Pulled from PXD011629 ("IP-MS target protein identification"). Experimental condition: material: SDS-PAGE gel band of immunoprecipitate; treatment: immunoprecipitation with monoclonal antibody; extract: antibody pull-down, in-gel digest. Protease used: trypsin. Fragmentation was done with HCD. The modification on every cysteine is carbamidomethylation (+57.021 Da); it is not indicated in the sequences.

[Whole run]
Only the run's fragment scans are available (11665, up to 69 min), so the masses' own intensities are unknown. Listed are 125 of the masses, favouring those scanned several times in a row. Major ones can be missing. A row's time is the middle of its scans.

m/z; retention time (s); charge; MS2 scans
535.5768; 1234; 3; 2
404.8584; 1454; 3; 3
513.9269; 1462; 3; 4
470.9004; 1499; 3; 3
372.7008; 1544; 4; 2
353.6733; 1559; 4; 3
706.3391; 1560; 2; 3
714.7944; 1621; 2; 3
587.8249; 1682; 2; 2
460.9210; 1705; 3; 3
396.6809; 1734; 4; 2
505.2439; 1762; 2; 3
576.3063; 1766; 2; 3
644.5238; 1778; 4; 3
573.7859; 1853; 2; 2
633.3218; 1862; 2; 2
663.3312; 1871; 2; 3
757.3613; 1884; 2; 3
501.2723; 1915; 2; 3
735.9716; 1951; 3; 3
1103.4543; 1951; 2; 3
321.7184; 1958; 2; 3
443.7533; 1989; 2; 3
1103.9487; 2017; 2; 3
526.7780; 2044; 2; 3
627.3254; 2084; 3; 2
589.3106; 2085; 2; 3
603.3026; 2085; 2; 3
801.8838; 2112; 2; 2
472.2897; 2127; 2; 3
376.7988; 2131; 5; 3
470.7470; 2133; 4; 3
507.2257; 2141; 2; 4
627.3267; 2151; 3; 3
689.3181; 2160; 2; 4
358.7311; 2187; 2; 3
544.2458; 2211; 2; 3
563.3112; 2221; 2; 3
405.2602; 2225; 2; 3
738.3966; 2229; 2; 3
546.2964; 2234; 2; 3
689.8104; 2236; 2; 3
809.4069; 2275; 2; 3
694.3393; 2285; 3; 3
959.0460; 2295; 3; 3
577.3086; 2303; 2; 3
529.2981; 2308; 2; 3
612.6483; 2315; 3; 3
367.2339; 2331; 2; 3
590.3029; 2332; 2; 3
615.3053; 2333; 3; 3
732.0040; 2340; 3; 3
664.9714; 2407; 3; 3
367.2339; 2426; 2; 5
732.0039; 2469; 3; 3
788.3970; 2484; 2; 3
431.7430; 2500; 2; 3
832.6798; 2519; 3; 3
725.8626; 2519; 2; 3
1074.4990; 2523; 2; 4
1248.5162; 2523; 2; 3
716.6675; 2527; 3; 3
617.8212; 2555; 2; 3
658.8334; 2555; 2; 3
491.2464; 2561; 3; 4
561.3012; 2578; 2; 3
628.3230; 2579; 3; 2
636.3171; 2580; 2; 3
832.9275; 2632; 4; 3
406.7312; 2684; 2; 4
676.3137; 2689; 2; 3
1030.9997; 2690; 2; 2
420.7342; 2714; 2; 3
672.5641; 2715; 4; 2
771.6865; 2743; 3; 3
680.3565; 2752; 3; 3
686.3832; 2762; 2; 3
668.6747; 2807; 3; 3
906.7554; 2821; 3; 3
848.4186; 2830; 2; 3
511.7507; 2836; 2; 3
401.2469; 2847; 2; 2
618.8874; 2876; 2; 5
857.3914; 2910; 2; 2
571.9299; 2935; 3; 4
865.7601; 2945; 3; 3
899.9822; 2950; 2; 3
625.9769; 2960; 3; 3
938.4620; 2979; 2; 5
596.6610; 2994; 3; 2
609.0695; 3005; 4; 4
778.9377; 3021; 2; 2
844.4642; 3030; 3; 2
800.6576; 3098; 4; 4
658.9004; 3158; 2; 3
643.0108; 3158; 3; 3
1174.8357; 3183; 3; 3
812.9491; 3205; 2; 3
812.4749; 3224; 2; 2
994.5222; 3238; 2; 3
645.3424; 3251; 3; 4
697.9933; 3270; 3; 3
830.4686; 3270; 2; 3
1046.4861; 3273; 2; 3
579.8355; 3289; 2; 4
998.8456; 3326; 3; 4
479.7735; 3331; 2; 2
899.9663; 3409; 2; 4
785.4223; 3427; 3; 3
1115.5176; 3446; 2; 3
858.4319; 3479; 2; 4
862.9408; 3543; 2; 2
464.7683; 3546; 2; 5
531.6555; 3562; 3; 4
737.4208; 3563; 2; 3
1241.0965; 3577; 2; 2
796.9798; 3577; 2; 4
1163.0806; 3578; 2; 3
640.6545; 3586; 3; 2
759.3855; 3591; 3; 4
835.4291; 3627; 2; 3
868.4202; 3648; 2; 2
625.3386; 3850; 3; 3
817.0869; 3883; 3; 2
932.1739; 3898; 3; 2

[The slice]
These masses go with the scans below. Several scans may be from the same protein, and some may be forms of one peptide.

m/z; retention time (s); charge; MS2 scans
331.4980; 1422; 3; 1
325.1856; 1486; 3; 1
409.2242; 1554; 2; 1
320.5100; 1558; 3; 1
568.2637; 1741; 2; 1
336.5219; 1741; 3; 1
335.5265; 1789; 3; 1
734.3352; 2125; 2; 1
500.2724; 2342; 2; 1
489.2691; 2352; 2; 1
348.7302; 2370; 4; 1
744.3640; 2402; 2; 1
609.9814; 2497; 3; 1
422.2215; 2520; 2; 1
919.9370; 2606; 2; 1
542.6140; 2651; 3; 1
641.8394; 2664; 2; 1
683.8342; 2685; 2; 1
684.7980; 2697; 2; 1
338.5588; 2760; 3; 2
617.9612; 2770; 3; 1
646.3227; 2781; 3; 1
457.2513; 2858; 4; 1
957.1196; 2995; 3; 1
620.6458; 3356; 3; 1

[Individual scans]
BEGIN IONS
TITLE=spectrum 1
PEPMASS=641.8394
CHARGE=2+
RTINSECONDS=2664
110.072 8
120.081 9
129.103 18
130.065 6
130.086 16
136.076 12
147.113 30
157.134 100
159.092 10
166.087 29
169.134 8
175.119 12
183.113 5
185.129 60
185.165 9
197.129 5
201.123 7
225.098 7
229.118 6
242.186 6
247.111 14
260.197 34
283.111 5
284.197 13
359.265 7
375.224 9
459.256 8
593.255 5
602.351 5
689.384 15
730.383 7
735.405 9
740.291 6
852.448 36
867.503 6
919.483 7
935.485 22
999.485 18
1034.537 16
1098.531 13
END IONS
Identified fragments: y1 147.11, y2 260.20, y3 375.22, y5 602.35, y6 689.38, y7 852.45, y8 999.49, b2 185.13, b3 284.20, y1-H2O 129.10, y1-NH3 130.09, y2-H2O 242.19, y8-CH4SO 935.49, a2 157.13, internal-LD-CO 201.12, internal-LD 229.12, internal-VM(ox) 247.11, immonium Y 136.08
Best match: ALVM(ox)YSNLDLK
Chance of being right: 99%

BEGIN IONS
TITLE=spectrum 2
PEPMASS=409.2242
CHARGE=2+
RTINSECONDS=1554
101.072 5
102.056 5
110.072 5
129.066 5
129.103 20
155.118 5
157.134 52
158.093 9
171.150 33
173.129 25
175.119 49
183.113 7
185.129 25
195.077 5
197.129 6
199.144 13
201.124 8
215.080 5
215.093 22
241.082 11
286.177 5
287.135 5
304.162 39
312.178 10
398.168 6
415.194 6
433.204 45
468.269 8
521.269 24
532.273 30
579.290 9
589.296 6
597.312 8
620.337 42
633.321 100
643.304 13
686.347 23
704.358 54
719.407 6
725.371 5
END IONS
Identified fragments: y1 175.12, y2 304.16, y3 433.20, y4 532.27, y5 633.32, y6 704.36, b2 185.13, b3 286.18, y1-NH3 158.09, y2-NH3 287.14, y3-H2O 415.19, y6-H2O 686.35, a2 157.13, internal-TV-CO 173.13, internal-TV-H2O 183.11, internal-TV 201.12, immonium E 102.06
Best match: LATVEER
Chance of being right: 99%

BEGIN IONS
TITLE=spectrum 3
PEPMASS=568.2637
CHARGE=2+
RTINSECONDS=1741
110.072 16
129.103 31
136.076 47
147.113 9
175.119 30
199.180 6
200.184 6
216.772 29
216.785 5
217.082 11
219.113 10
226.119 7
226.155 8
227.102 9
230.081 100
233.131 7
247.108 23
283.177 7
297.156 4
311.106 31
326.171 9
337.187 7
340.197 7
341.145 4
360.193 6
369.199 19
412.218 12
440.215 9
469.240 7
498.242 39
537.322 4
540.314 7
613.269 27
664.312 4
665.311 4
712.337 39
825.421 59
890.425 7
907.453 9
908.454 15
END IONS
Identified fragments: y1 175.12, y3 369.20, y4 498.24, y5 613.27, y6 712.34, y7 825.42, b2 311.11, y8-CH4SO 908.45, b2-CH4SO 247.11, b3-CH4SO 360.19, immonium H 110.07, immonium Y 136.08
Best match: YM(ox)IVDEGHR
Chance of being right: 99%

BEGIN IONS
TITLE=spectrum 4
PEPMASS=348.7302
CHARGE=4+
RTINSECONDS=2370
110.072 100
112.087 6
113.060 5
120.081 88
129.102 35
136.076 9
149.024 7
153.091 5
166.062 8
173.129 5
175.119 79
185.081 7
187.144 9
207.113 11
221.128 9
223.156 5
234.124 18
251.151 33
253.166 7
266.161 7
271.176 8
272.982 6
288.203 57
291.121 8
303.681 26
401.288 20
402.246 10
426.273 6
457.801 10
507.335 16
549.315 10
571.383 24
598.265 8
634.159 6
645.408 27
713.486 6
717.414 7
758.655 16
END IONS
Identified fragments: y1 175.12, y2 288.20, y3 401.29, y5 645.41, y7^2 457.80, y8^2 507.34, y9^2 571.38, b2 251.15, y2-NH3 271.18, a2 223.16, internal-HK 266.16, immonium H 110.07, immonium R-NH3 112.09, immonium F 120.08
Best match: LHKVLRPFLLR
Chance of being right: 99%

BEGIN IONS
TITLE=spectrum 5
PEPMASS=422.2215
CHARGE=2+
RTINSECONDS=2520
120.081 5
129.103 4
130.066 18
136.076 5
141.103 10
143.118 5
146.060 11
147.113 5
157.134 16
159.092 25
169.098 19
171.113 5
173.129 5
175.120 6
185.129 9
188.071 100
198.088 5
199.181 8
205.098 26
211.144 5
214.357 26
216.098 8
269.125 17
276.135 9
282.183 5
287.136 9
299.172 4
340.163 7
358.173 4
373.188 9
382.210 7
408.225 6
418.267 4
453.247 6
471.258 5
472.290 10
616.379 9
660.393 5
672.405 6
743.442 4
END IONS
Identified fragments: y1 205.10, y2 276.14, y3 373.19, b2 185.13, b3 299.17, b5 471.26, b4-H2O 382.21, b5-H2O 453.25, a2 157.13, internal-ANT-H2O 269.13, internal-ANT 287.14, internal-ANTA 358.17, immonium W 159.09
Best match: LANTAPAW
Chance of being right: 99%

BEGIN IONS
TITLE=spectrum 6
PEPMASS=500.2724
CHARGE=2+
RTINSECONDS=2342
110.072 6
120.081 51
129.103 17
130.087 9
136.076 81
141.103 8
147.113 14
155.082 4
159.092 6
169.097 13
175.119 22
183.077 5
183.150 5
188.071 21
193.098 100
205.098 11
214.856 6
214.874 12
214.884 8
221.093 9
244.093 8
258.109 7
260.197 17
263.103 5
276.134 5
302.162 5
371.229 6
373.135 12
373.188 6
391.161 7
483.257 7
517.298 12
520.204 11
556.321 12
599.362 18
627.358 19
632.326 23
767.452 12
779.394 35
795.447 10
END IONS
Compared with scan 5, the neutral mass is about 156.10 Da heavier. Shared peaks include scan 5's y1, y2 and y3. Moved by the same mass: scan 5's b5 to 627.36 (b6 here).
Identified fragments: y1 205.10, y2 276.13, y3 373.19, b5 556.32, b6 627.36, b8 795.45, a6 599.36, a8 767.45, immonium W 159.09
Best match: RLANTAPAW
Chance of being right: 90%

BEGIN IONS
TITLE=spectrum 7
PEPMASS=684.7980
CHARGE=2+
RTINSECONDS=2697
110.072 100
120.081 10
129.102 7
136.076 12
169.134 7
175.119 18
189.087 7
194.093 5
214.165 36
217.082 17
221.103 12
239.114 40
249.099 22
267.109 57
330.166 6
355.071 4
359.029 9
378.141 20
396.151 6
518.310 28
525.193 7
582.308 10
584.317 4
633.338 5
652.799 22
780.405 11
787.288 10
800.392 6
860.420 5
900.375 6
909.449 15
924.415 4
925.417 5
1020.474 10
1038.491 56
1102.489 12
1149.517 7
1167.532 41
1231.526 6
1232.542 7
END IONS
Identified fragments: y1 175.12, y4 582.31, y8 1102.49, y9 1231.53, b2 267.11, b3 396.15, b4 525.19, b6 787.29, b7 900.38, y4-CH4SO 518.31, y5-CH4SO 633.34, y6-CH4SO 780.41, y7-CH4SO 909.45, y8-CH4SO 1038.49, y9-CH4SO 1167.53, b2-H2O 249.10, b3-H2O 378.14, a2 239.11, p-CH4SO^2 652.80, immonium H 110.07, immonium F 120.08
Best match: HEEEFDLFM(ox)R
Chance of being right: 99%

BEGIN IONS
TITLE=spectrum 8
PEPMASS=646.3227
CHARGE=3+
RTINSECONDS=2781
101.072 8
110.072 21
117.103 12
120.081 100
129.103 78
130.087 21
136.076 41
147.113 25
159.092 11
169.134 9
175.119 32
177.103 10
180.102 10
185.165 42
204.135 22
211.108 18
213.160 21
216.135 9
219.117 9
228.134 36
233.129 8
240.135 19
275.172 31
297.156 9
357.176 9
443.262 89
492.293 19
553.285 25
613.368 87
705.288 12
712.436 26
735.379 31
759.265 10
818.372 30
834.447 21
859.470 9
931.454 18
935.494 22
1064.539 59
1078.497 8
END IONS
Identified fragments: y1 147.11, y2 204.14, y3 275.17, y5 443.26, y7 613.37, y8 712.44, y9 859.47, b2 216.14, b6 705.29, b7 818.37, b8 931.45, b9 1078.50, y1-H2O 129.10, y1-NH3 130.09, internal-PAA 240.14, internal-PAAG 297.16
Best match: SKAECEILM(ox)M(ox)VGLPAAGK
Chance of being right: 99%

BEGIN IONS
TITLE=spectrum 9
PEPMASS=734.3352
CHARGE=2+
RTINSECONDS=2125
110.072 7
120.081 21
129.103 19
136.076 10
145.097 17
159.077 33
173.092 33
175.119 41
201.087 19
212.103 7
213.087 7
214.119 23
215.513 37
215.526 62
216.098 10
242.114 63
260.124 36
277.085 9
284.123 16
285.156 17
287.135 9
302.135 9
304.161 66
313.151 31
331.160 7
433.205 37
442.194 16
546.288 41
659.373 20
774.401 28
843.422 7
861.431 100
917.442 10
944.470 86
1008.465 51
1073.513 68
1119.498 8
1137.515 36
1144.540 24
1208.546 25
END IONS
Identified fragments: y1 175.12, y2 304.16, y3 433.21, y4 546.29, y5 659.37, y6 774.40, y7 861.43, y8 1008.47, y9 1137.52, y10 1208.55, b2 159.08, b3 260.12, b4 331.16, y2-NH3 287.14, y7-H2O 843.42, y8-CH4SO 944.47, y9-CH4SO 1073.51, y9-H2O 1119.50, b3-H2O 242.11, b4-H2O 313.15, b5-H2O 442.19, internal-TA-CO 145.10, internal-TA 173.09, internal-AE 201.09, internal-EM(ox) 277.09, internal-TAE-H2O 284.12, internal-TAE 302.14
Best match: TGTAEM(ox)SS(fo)ILEER
Chance of being right: 85%

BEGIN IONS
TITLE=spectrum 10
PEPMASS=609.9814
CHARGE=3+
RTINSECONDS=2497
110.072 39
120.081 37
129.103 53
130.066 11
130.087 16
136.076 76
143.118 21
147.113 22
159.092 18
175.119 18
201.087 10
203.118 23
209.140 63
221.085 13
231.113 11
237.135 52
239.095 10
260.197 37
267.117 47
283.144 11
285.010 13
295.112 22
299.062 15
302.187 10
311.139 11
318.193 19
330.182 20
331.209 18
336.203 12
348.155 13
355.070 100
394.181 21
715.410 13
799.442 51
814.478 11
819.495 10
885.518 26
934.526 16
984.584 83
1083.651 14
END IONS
Identified fragments: y1 147.11, y2 260.20, y7 819.50, y8 934.53, b2 295.11, b3 394.18, y1-H2O 129.10, y1-NH3 130.09, b2-CH4SO 231.11, b3-CH4SO 330.18, a2 267.12, immonium F 120.08, immonium W 159.09
Best match: M(ox)FVGGLSWDTSKKDLK
Chance of being right: 90%

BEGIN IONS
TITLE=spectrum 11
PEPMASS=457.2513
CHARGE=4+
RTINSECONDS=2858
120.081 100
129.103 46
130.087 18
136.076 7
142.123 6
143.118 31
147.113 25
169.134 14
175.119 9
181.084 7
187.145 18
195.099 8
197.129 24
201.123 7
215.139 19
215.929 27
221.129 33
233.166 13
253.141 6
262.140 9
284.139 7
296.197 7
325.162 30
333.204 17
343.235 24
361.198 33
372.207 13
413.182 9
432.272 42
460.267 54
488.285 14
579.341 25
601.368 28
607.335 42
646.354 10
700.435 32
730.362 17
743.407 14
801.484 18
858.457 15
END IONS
Identified fragments: y1 147.11, y3 343.24, y6 730.36, y7 858.46, b3 361.20, b4 460.27, b5 607.34, y1-H2O 129.10, y1-NH3 130.09, a3 333.20, a4 432.27, a5 579.34, immonium F 120.08
Best match: RGFVFITFKEEEPVK
Chance of being right: 99%
Probable second peptide in the scan: ITVLEALR (2+, m/z 457.79): y1 175.12, b2 215.14, y4 488.29, y5 601.37, y6 700.44, y7 801.48

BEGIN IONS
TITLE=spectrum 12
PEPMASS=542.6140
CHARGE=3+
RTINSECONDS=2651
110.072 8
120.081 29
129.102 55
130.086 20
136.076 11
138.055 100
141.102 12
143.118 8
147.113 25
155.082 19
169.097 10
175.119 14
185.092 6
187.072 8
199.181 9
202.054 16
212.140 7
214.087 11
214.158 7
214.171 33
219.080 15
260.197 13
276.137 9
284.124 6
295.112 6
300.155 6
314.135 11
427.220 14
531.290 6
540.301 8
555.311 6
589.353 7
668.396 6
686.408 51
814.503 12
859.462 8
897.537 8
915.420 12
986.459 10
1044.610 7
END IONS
Identified fragments: y1 147.11, y2 260.20, y5 589.35, y6 686.41, y7 814.50, b2 219.08, y1-H2O 129.10, y1-NH3 130.09, y6-H2O 668.40, y8-CH4SO 897.54, y9-CH4SO 1044.61, b2-CH4SO 155.08, b3-CH4SO 284.12, internal-EGI 300.16, internal-PSE 314.14, internal-PSEL 427.22, internal-PSELL 540.30, immonium F 120.08
Best match: AM(ox)EGIFM(ox)KPSELLK
Chance of being right: 90%

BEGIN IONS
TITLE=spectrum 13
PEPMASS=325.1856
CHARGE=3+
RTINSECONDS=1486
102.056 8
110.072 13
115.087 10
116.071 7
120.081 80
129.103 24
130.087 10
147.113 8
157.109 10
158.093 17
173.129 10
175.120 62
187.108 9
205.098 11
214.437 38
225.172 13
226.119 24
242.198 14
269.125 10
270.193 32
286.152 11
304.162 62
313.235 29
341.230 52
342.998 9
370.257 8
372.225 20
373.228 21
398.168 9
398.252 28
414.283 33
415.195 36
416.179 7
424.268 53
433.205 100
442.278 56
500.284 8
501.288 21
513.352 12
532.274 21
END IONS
Compared with scan 2, this peptide measures about 156.10 Da heavier. Shared peaks include scan 2's y1, y2, y3 and y4. Moved by the same mass: scan 2's b2 to 341.23 (b3 here), b3 to 442.28 (b4 here).
Identified fragments: y1 175.12, y2 304.16, y3 433.21, y4 532.27, b2 270.19, b3 341.23, b4 442.28, y1-H2O 157.11, y1-NH3 158.09, y2-H2O 286.15, y3-H2O 415.20, y3-NH3 416.18, b4-H2O 424.27, a2 242.20, a3 313.24, a4 414.28, immonium E 102.06
Best match: RLATVEER
Chance of being right: 99%

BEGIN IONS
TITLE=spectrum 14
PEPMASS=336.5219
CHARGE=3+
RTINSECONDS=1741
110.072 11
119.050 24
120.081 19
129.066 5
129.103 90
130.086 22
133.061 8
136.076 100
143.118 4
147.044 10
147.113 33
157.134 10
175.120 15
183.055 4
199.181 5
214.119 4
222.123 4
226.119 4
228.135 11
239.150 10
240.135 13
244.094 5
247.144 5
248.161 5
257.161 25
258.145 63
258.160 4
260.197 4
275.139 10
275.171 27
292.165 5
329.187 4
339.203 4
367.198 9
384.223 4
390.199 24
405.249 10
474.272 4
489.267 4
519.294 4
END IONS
Identified fragments: y1 147.11, y2 275.17, y3 390.20, y4 489.27, b2 292.17, b3 405.25, b4 519.29, b6^2 367.20, y1-H2O 129.10, y1-NH3 130.09, y2-H2O 257.16, y2-NH3 258.15, b2-NH3 275.14, internal-NV 214.12, internal-LN 228.14, internal-DQ 244.09, immonium Y 136.08
Best match: YKLNVDQK
Chance of being right: 99%

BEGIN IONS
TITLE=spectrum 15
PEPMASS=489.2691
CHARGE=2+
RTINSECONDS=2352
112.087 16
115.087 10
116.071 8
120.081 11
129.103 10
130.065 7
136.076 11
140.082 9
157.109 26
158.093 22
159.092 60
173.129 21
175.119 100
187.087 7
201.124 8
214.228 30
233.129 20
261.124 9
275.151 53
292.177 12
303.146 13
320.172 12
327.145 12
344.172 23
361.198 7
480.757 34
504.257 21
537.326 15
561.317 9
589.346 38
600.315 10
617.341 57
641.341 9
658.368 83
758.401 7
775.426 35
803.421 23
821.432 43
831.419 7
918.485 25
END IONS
Identified fragments: y1 175.12, y2 361.20, y4 561.32, y5 658.37, y6 821.43, b2 320.17, b4 504.26, b5 617.34, b6 803.42, y1-H2O 157.11, y1-NH3 158.09, y2-NH3 344.17, y5-NH3 641.34, b2-NH3 303.15, b5-NH3 600.32, a2 292.18, a5 589.35, a6 775.43, p-NH3^2 480.76, internal-SL-CO 173.13, internal-SL 201.12, internal-YP-CO 233.13, internal-YP 261.12, immonium R-NH3 112.09, immonium Y 136.08, immonium W 159.09
Best match: RYPSLWR
Chance of being right: 99%

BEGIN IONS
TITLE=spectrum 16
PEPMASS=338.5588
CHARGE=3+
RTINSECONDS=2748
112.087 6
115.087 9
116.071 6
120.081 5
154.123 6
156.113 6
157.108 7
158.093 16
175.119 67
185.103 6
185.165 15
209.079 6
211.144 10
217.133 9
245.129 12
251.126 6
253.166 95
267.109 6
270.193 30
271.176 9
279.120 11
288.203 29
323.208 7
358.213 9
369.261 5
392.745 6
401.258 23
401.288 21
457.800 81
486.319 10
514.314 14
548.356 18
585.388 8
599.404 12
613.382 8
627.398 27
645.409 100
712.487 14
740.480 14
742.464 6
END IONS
Against scan 4, the neutral mass is about 378.24 Da lighter. Shared peaks include scan 4's y1, y2, y3, y5 and y7^2.
Identified fragments: y1 175.12, y2 288.20, y3 401.29, y4 548.36, y5 645.41, y5^2 323.21, y6^2 401.26, y7^2 457.80, b3 369.26, b5 613.38, y1-H2O 157.11, y1-NH3 158.09, y2-H2O 270.19, y2-NH3 271.18, y6-NH3^2 392.75, a2 185.17, a5 585.39, internal-PF-CO 217.13, internal-PF 245.13, internal-PFL 358.21, internal-LRPF 514.31, immonium R-NH3 112.09, immonium F 120.08
Best match: VLRPFLLR
Chance of being right: 99%

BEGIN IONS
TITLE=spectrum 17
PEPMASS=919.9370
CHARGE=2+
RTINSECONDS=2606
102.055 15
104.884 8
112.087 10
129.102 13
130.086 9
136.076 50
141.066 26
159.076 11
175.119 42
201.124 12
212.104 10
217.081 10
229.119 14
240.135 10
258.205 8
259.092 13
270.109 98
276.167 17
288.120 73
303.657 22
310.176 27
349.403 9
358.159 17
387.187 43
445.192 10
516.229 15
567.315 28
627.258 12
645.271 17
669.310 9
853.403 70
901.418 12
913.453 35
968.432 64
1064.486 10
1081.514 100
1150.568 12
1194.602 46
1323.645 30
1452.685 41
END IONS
Identified fragments: y2 310.18, y4 567.32, y7 853.40, y8 968.43, y9 1081.51, y10 1194.60, y11 1323.65, y12 1452.69, b2 159.08, b3 288.12, b4 387.19, b5 516.23, b6 645.27, y1-H2O 129.10, y1-NH3 130.09, y9-NH3 1064.49, b2-H2O 141.07, b3-H2O 270.11, b6-H2O 627.26, internal-EV-CO 201.12, internal-SE 217.08, internal-EV 229.12, internal-EE 259.09, internal-EVE 358.16, internal-SEVE 445.19, immonium E 102.06, immonium Y 136.08
Best match: ASEVEEILDGNDEKYK
Chance of being right: 99%

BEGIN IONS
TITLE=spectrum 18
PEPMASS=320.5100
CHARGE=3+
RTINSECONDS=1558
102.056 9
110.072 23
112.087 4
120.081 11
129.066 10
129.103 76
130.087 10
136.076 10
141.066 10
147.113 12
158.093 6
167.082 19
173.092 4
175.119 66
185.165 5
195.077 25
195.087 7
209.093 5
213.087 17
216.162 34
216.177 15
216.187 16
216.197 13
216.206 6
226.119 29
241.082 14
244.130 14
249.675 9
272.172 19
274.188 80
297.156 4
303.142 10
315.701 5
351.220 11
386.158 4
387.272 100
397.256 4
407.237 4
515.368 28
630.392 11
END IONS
Identified fragments: y1 175.12, y2 274.19, y3 387.27, y4 515.37, y5 630.39, y5^2 315.70, y6^2 351.22, y1-NH3 158.09, y4-NH3^2 249.68, b2-H2O 241.08, a1 102.06, internal-DK 244.13, immonium R-NH3 112.09
Best match: EEADKLVR
Chance of being right: 99%

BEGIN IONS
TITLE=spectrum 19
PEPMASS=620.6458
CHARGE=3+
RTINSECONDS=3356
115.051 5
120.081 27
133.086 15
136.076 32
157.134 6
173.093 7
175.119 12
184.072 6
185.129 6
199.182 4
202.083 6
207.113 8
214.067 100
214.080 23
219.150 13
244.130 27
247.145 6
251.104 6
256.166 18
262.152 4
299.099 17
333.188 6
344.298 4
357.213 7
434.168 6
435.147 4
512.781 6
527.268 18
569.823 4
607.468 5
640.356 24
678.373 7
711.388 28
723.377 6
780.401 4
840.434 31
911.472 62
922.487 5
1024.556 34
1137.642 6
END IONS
Identified fragments: y1 175.12, y8 911.47, y9 1024.56, y9^2 512.78, y10 1137.64, immonium F 120.08, immonium Y 136.08
Best match: M(ox)LFDEAIISASSYQLR
Chance of being right: 90%

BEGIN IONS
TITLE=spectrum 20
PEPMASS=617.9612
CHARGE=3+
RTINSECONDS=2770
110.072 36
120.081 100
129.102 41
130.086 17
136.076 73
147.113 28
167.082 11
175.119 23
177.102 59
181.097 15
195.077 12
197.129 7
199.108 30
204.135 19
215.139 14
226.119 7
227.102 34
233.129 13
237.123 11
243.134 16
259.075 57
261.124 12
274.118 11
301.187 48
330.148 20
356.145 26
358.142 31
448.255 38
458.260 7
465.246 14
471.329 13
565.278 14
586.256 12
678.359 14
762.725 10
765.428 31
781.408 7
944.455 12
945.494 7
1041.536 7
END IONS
Identified fragments: -
Best match: no reliable match

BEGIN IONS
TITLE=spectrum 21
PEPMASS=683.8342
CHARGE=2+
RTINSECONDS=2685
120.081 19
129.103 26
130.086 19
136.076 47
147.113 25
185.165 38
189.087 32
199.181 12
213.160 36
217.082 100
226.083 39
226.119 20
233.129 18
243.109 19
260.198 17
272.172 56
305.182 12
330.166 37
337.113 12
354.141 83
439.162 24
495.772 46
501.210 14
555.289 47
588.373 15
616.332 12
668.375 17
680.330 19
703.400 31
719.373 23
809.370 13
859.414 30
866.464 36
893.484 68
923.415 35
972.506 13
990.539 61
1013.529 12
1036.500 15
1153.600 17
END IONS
Identified fragments: y1 147.11, y2 260.20, y5 588.37, y6 703.40, y7 866.46, y8 1013.53, b2 226.08, b3 354.14, b4 501.21, y1-H2O 129.10, y1-NH3 130.09, b3-NH3 337.11, immonium F 120.08, immonium Y 136.08
Best match: (pyro)-QNQFYDTQVIK
Chance of being right: 99%

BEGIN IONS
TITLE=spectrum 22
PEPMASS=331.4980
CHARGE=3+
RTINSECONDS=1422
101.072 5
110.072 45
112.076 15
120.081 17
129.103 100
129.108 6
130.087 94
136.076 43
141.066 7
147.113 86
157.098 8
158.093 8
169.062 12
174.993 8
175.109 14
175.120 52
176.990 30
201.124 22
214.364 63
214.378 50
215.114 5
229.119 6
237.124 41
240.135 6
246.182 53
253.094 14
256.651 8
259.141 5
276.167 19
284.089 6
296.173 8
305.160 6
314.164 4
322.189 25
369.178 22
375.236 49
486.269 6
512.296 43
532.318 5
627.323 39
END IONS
Identified fragments: y1 175.12, y2 276.17, y3 375.24, y4 512.30, y4^2 256.65, y5 627.32, y5^2 314.16, y1-NH3 158.09, y2-NH3 259.14, y5-H2O^2 305.16, a2 175.11, immonium H 110.07, immonium Y 136.08
Best match: TTYDHVTR
Chance of being right: 99%

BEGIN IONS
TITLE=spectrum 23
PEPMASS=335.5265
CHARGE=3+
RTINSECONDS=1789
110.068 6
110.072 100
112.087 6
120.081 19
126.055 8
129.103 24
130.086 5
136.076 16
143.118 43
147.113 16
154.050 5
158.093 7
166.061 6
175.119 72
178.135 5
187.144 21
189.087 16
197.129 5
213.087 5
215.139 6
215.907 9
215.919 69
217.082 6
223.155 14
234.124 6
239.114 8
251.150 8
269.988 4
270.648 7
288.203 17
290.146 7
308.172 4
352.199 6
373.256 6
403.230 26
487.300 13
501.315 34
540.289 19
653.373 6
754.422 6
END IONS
Identified fragments: y1 175.12, y2 290.15, y3 403.23, y4 540.29, y4^2 270.65, y5 653.37, y6 754.42, b2 251.15, b3 352.20, y1-NH3 158.09, a2 223.16, internal-TL-CO 187.14, internal-TL-H2O 197.13, internal-TL 215.14, internal-HT 239.11, immonium H 110.07, immonium R-NH3 112.09
Best match: LHTLHLDR
Chance of being right: 99%

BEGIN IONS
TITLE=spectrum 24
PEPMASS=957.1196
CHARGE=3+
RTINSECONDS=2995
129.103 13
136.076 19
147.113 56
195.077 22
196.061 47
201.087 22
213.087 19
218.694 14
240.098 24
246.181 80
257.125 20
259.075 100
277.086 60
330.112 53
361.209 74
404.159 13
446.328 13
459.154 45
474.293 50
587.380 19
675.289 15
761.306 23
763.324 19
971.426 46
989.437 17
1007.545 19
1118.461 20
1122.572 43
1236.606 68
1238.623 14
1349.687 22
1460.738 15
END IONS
Identified fragments: y1 147.11, y2 246.18, y3 361.21, y4 474.29, y5 587.38, y8 1007.55, y9 1122.57, y10 1236.61, y11 1349.69, b2 277.09, b8 989.44, y1-H2O 129.10, y12-NH3 1460.74, b2-CH4SO 213.09, b2-H2O 259.08, b3-H2O 330.11, b4-H2O 459.15, b8-H2O 971.43, b9-H2O 1118.46, internal-AE 201.09, internal-QQ 257.13, internal-QM(ox)Q 404.16, immonium Y 136.08
Best match: EM(ox)AEIRDQM(ox)QQQLNDYEQLLDVK
Chance of being right: 99%

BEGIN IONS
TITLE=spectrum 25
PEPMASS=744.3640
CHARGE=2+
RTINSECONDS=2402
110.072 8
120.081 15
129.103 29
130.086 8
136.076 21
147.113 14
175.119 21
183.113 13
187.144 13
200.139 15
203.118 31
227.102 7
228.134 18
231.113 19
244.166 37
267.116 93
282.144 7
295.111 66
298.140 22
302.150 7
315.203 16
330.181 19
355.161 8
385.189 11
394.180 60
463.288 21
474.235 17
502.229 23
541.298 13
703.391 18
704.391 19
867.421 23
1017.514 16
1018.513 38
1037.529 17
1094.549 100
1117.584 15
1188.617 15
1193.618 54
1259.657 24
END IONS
Compared with scan 10, the neutral mass is about 340.21 Da lighter. Shared peaks include that scan's b2, b3 and y1.
Identified fragments: y1 147.11, y4 463.29, y7 867.42, y9 1037.53, y10 1094.55, y11 1193.62, b2 295.11, b3 394.18, y1-H2O 129.10, y1-NH3 130.09, b2-CH4SO 231.11, b3-CH4SO 330.18, a2 267.12, internal-GGL 228.13, immonium F 120.08
Best match: M(ox)FVGGLSW(ox)DTSKK
Chance of being right: 70%

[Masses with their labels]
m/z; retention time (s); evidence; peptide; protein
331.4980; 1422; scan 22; TTYDHVTR; TRUB2
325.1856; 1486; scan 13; RLATVEER; SMARCB1 (or a close relative)
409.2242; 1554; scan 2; LATVEER; SMARCB1 (or a close relative)
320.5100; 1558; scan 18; EEADKLVR; HNRNPUL1
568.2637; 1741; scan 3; YM(ox)IVDEGHR; SMARCA4 (or a close relative)
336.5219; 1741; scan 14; YKLNVDQK; SMARCA4 (or a close relative)
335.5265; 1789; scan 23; LHTLHLDR; RTN4R
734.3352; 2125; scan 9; TGTAEM(ox)SS(fo)ILEER; ATP5F1A
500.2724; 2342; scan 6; RLANTAPAW; SMARCB1 (or a close relative)
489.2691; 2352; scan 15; RYPSLWR; SMARCB1
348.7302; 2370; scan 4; LHKVLRPFLLR; SMARCA4 (or a close relative)
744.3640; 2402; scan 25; M(ox)FVGGLSW(ox)DTSKK (uncertain); HNRNPAB, if the peptide is right
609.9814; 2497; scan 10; M(ox)FVGGLSWDTSKKDLK; HNRNPAB
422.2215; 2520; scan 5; LANTAPAW; SMARCB1 (or a close relative)
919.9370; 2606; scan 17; ASEVEEILDGNDEKYK; SMARCB1
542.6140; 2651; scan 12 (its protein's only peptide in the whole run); AM(ox)EGIFM(ox)KPSELLK; SDF2 (rests on one peptide)
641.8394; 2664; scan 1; ALVM(ox)YSNLDLK; TRUB2
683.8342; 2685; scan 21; (pyro)-QNQFYDTQVIK; HNRNPUL1
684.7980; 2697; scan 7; HEEEFDLFM(ox)R; SMARCA4
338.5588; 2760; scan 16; VLRPFLLR; SMARCA4 (or a close relative)
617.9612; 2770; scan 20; unassigned; -
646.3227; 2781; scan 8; SKAECEILM(ox)M(ox)VGLPAAGK; HNRNPUL1
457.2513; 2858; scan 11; RGFVFITFKEEEPVK; HNRNPAB
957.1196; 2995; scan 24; EM(ox)AEIRDQM(ox)QQQLNDYEQLLDVK; LMNB1
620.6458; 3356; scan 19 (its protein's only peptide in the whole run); M(ox)LFDEAIISASSYQLR; ATP-dependent DNA helicase (A0A3L6EMJ3) (rests on one peptide)

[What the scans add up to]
- Scans 1 and 22: 2 peptides of Pseudouridylate synthase TRUB2, mitochondrial (TRUB2, O95900, Homo sapiens). These scans cover residues 151-158 and 175-185 of its 331 residues.
- Scans 2, 5, 6, 13, 15 and 17: 6 peptides of SWI/SNF-related matrix-associated actin-dependent regulator of chromatin subfamily B member 1 (SMARCB1, Q12824, Homo sapiens). These scans cover residues 46-60, 93-108 and 377-385 of its 385 residues. 4 of the peptides could also come from a close relative.
- Scans 3, 4, 7, 14 and 16: 5 peptides of SWI/SNF-related matrix-associated actin-dependent regulator of chromatin subfamily A member 4 (SMARCA4, P51532, Homo sapiens). These scans cover residues 877-885, 968-978, 1220-1227 and 1309-1318 of its 1647 residues. 4 of the peptides could also come from a close relative.
- Scans 8, 18 and 21: 3 peptides of Heterogeneous nuclear ribonucleoprotein U-like protein 1 (HNRNPUL1, Q9BUJ2, Homo sapiens). These scans cover residues 107-117, 417-434 and 585-592 of its 856 residues.
- Scans 10 and 11: 2 peptides of Heterogeneous nuclear ribonucleoprotein A/B (HNRNPAB, Q99729, Homo sapiens). These scans cover residues 71-86 and 195-209 of its 332 residues. Scan 25 may belong here too.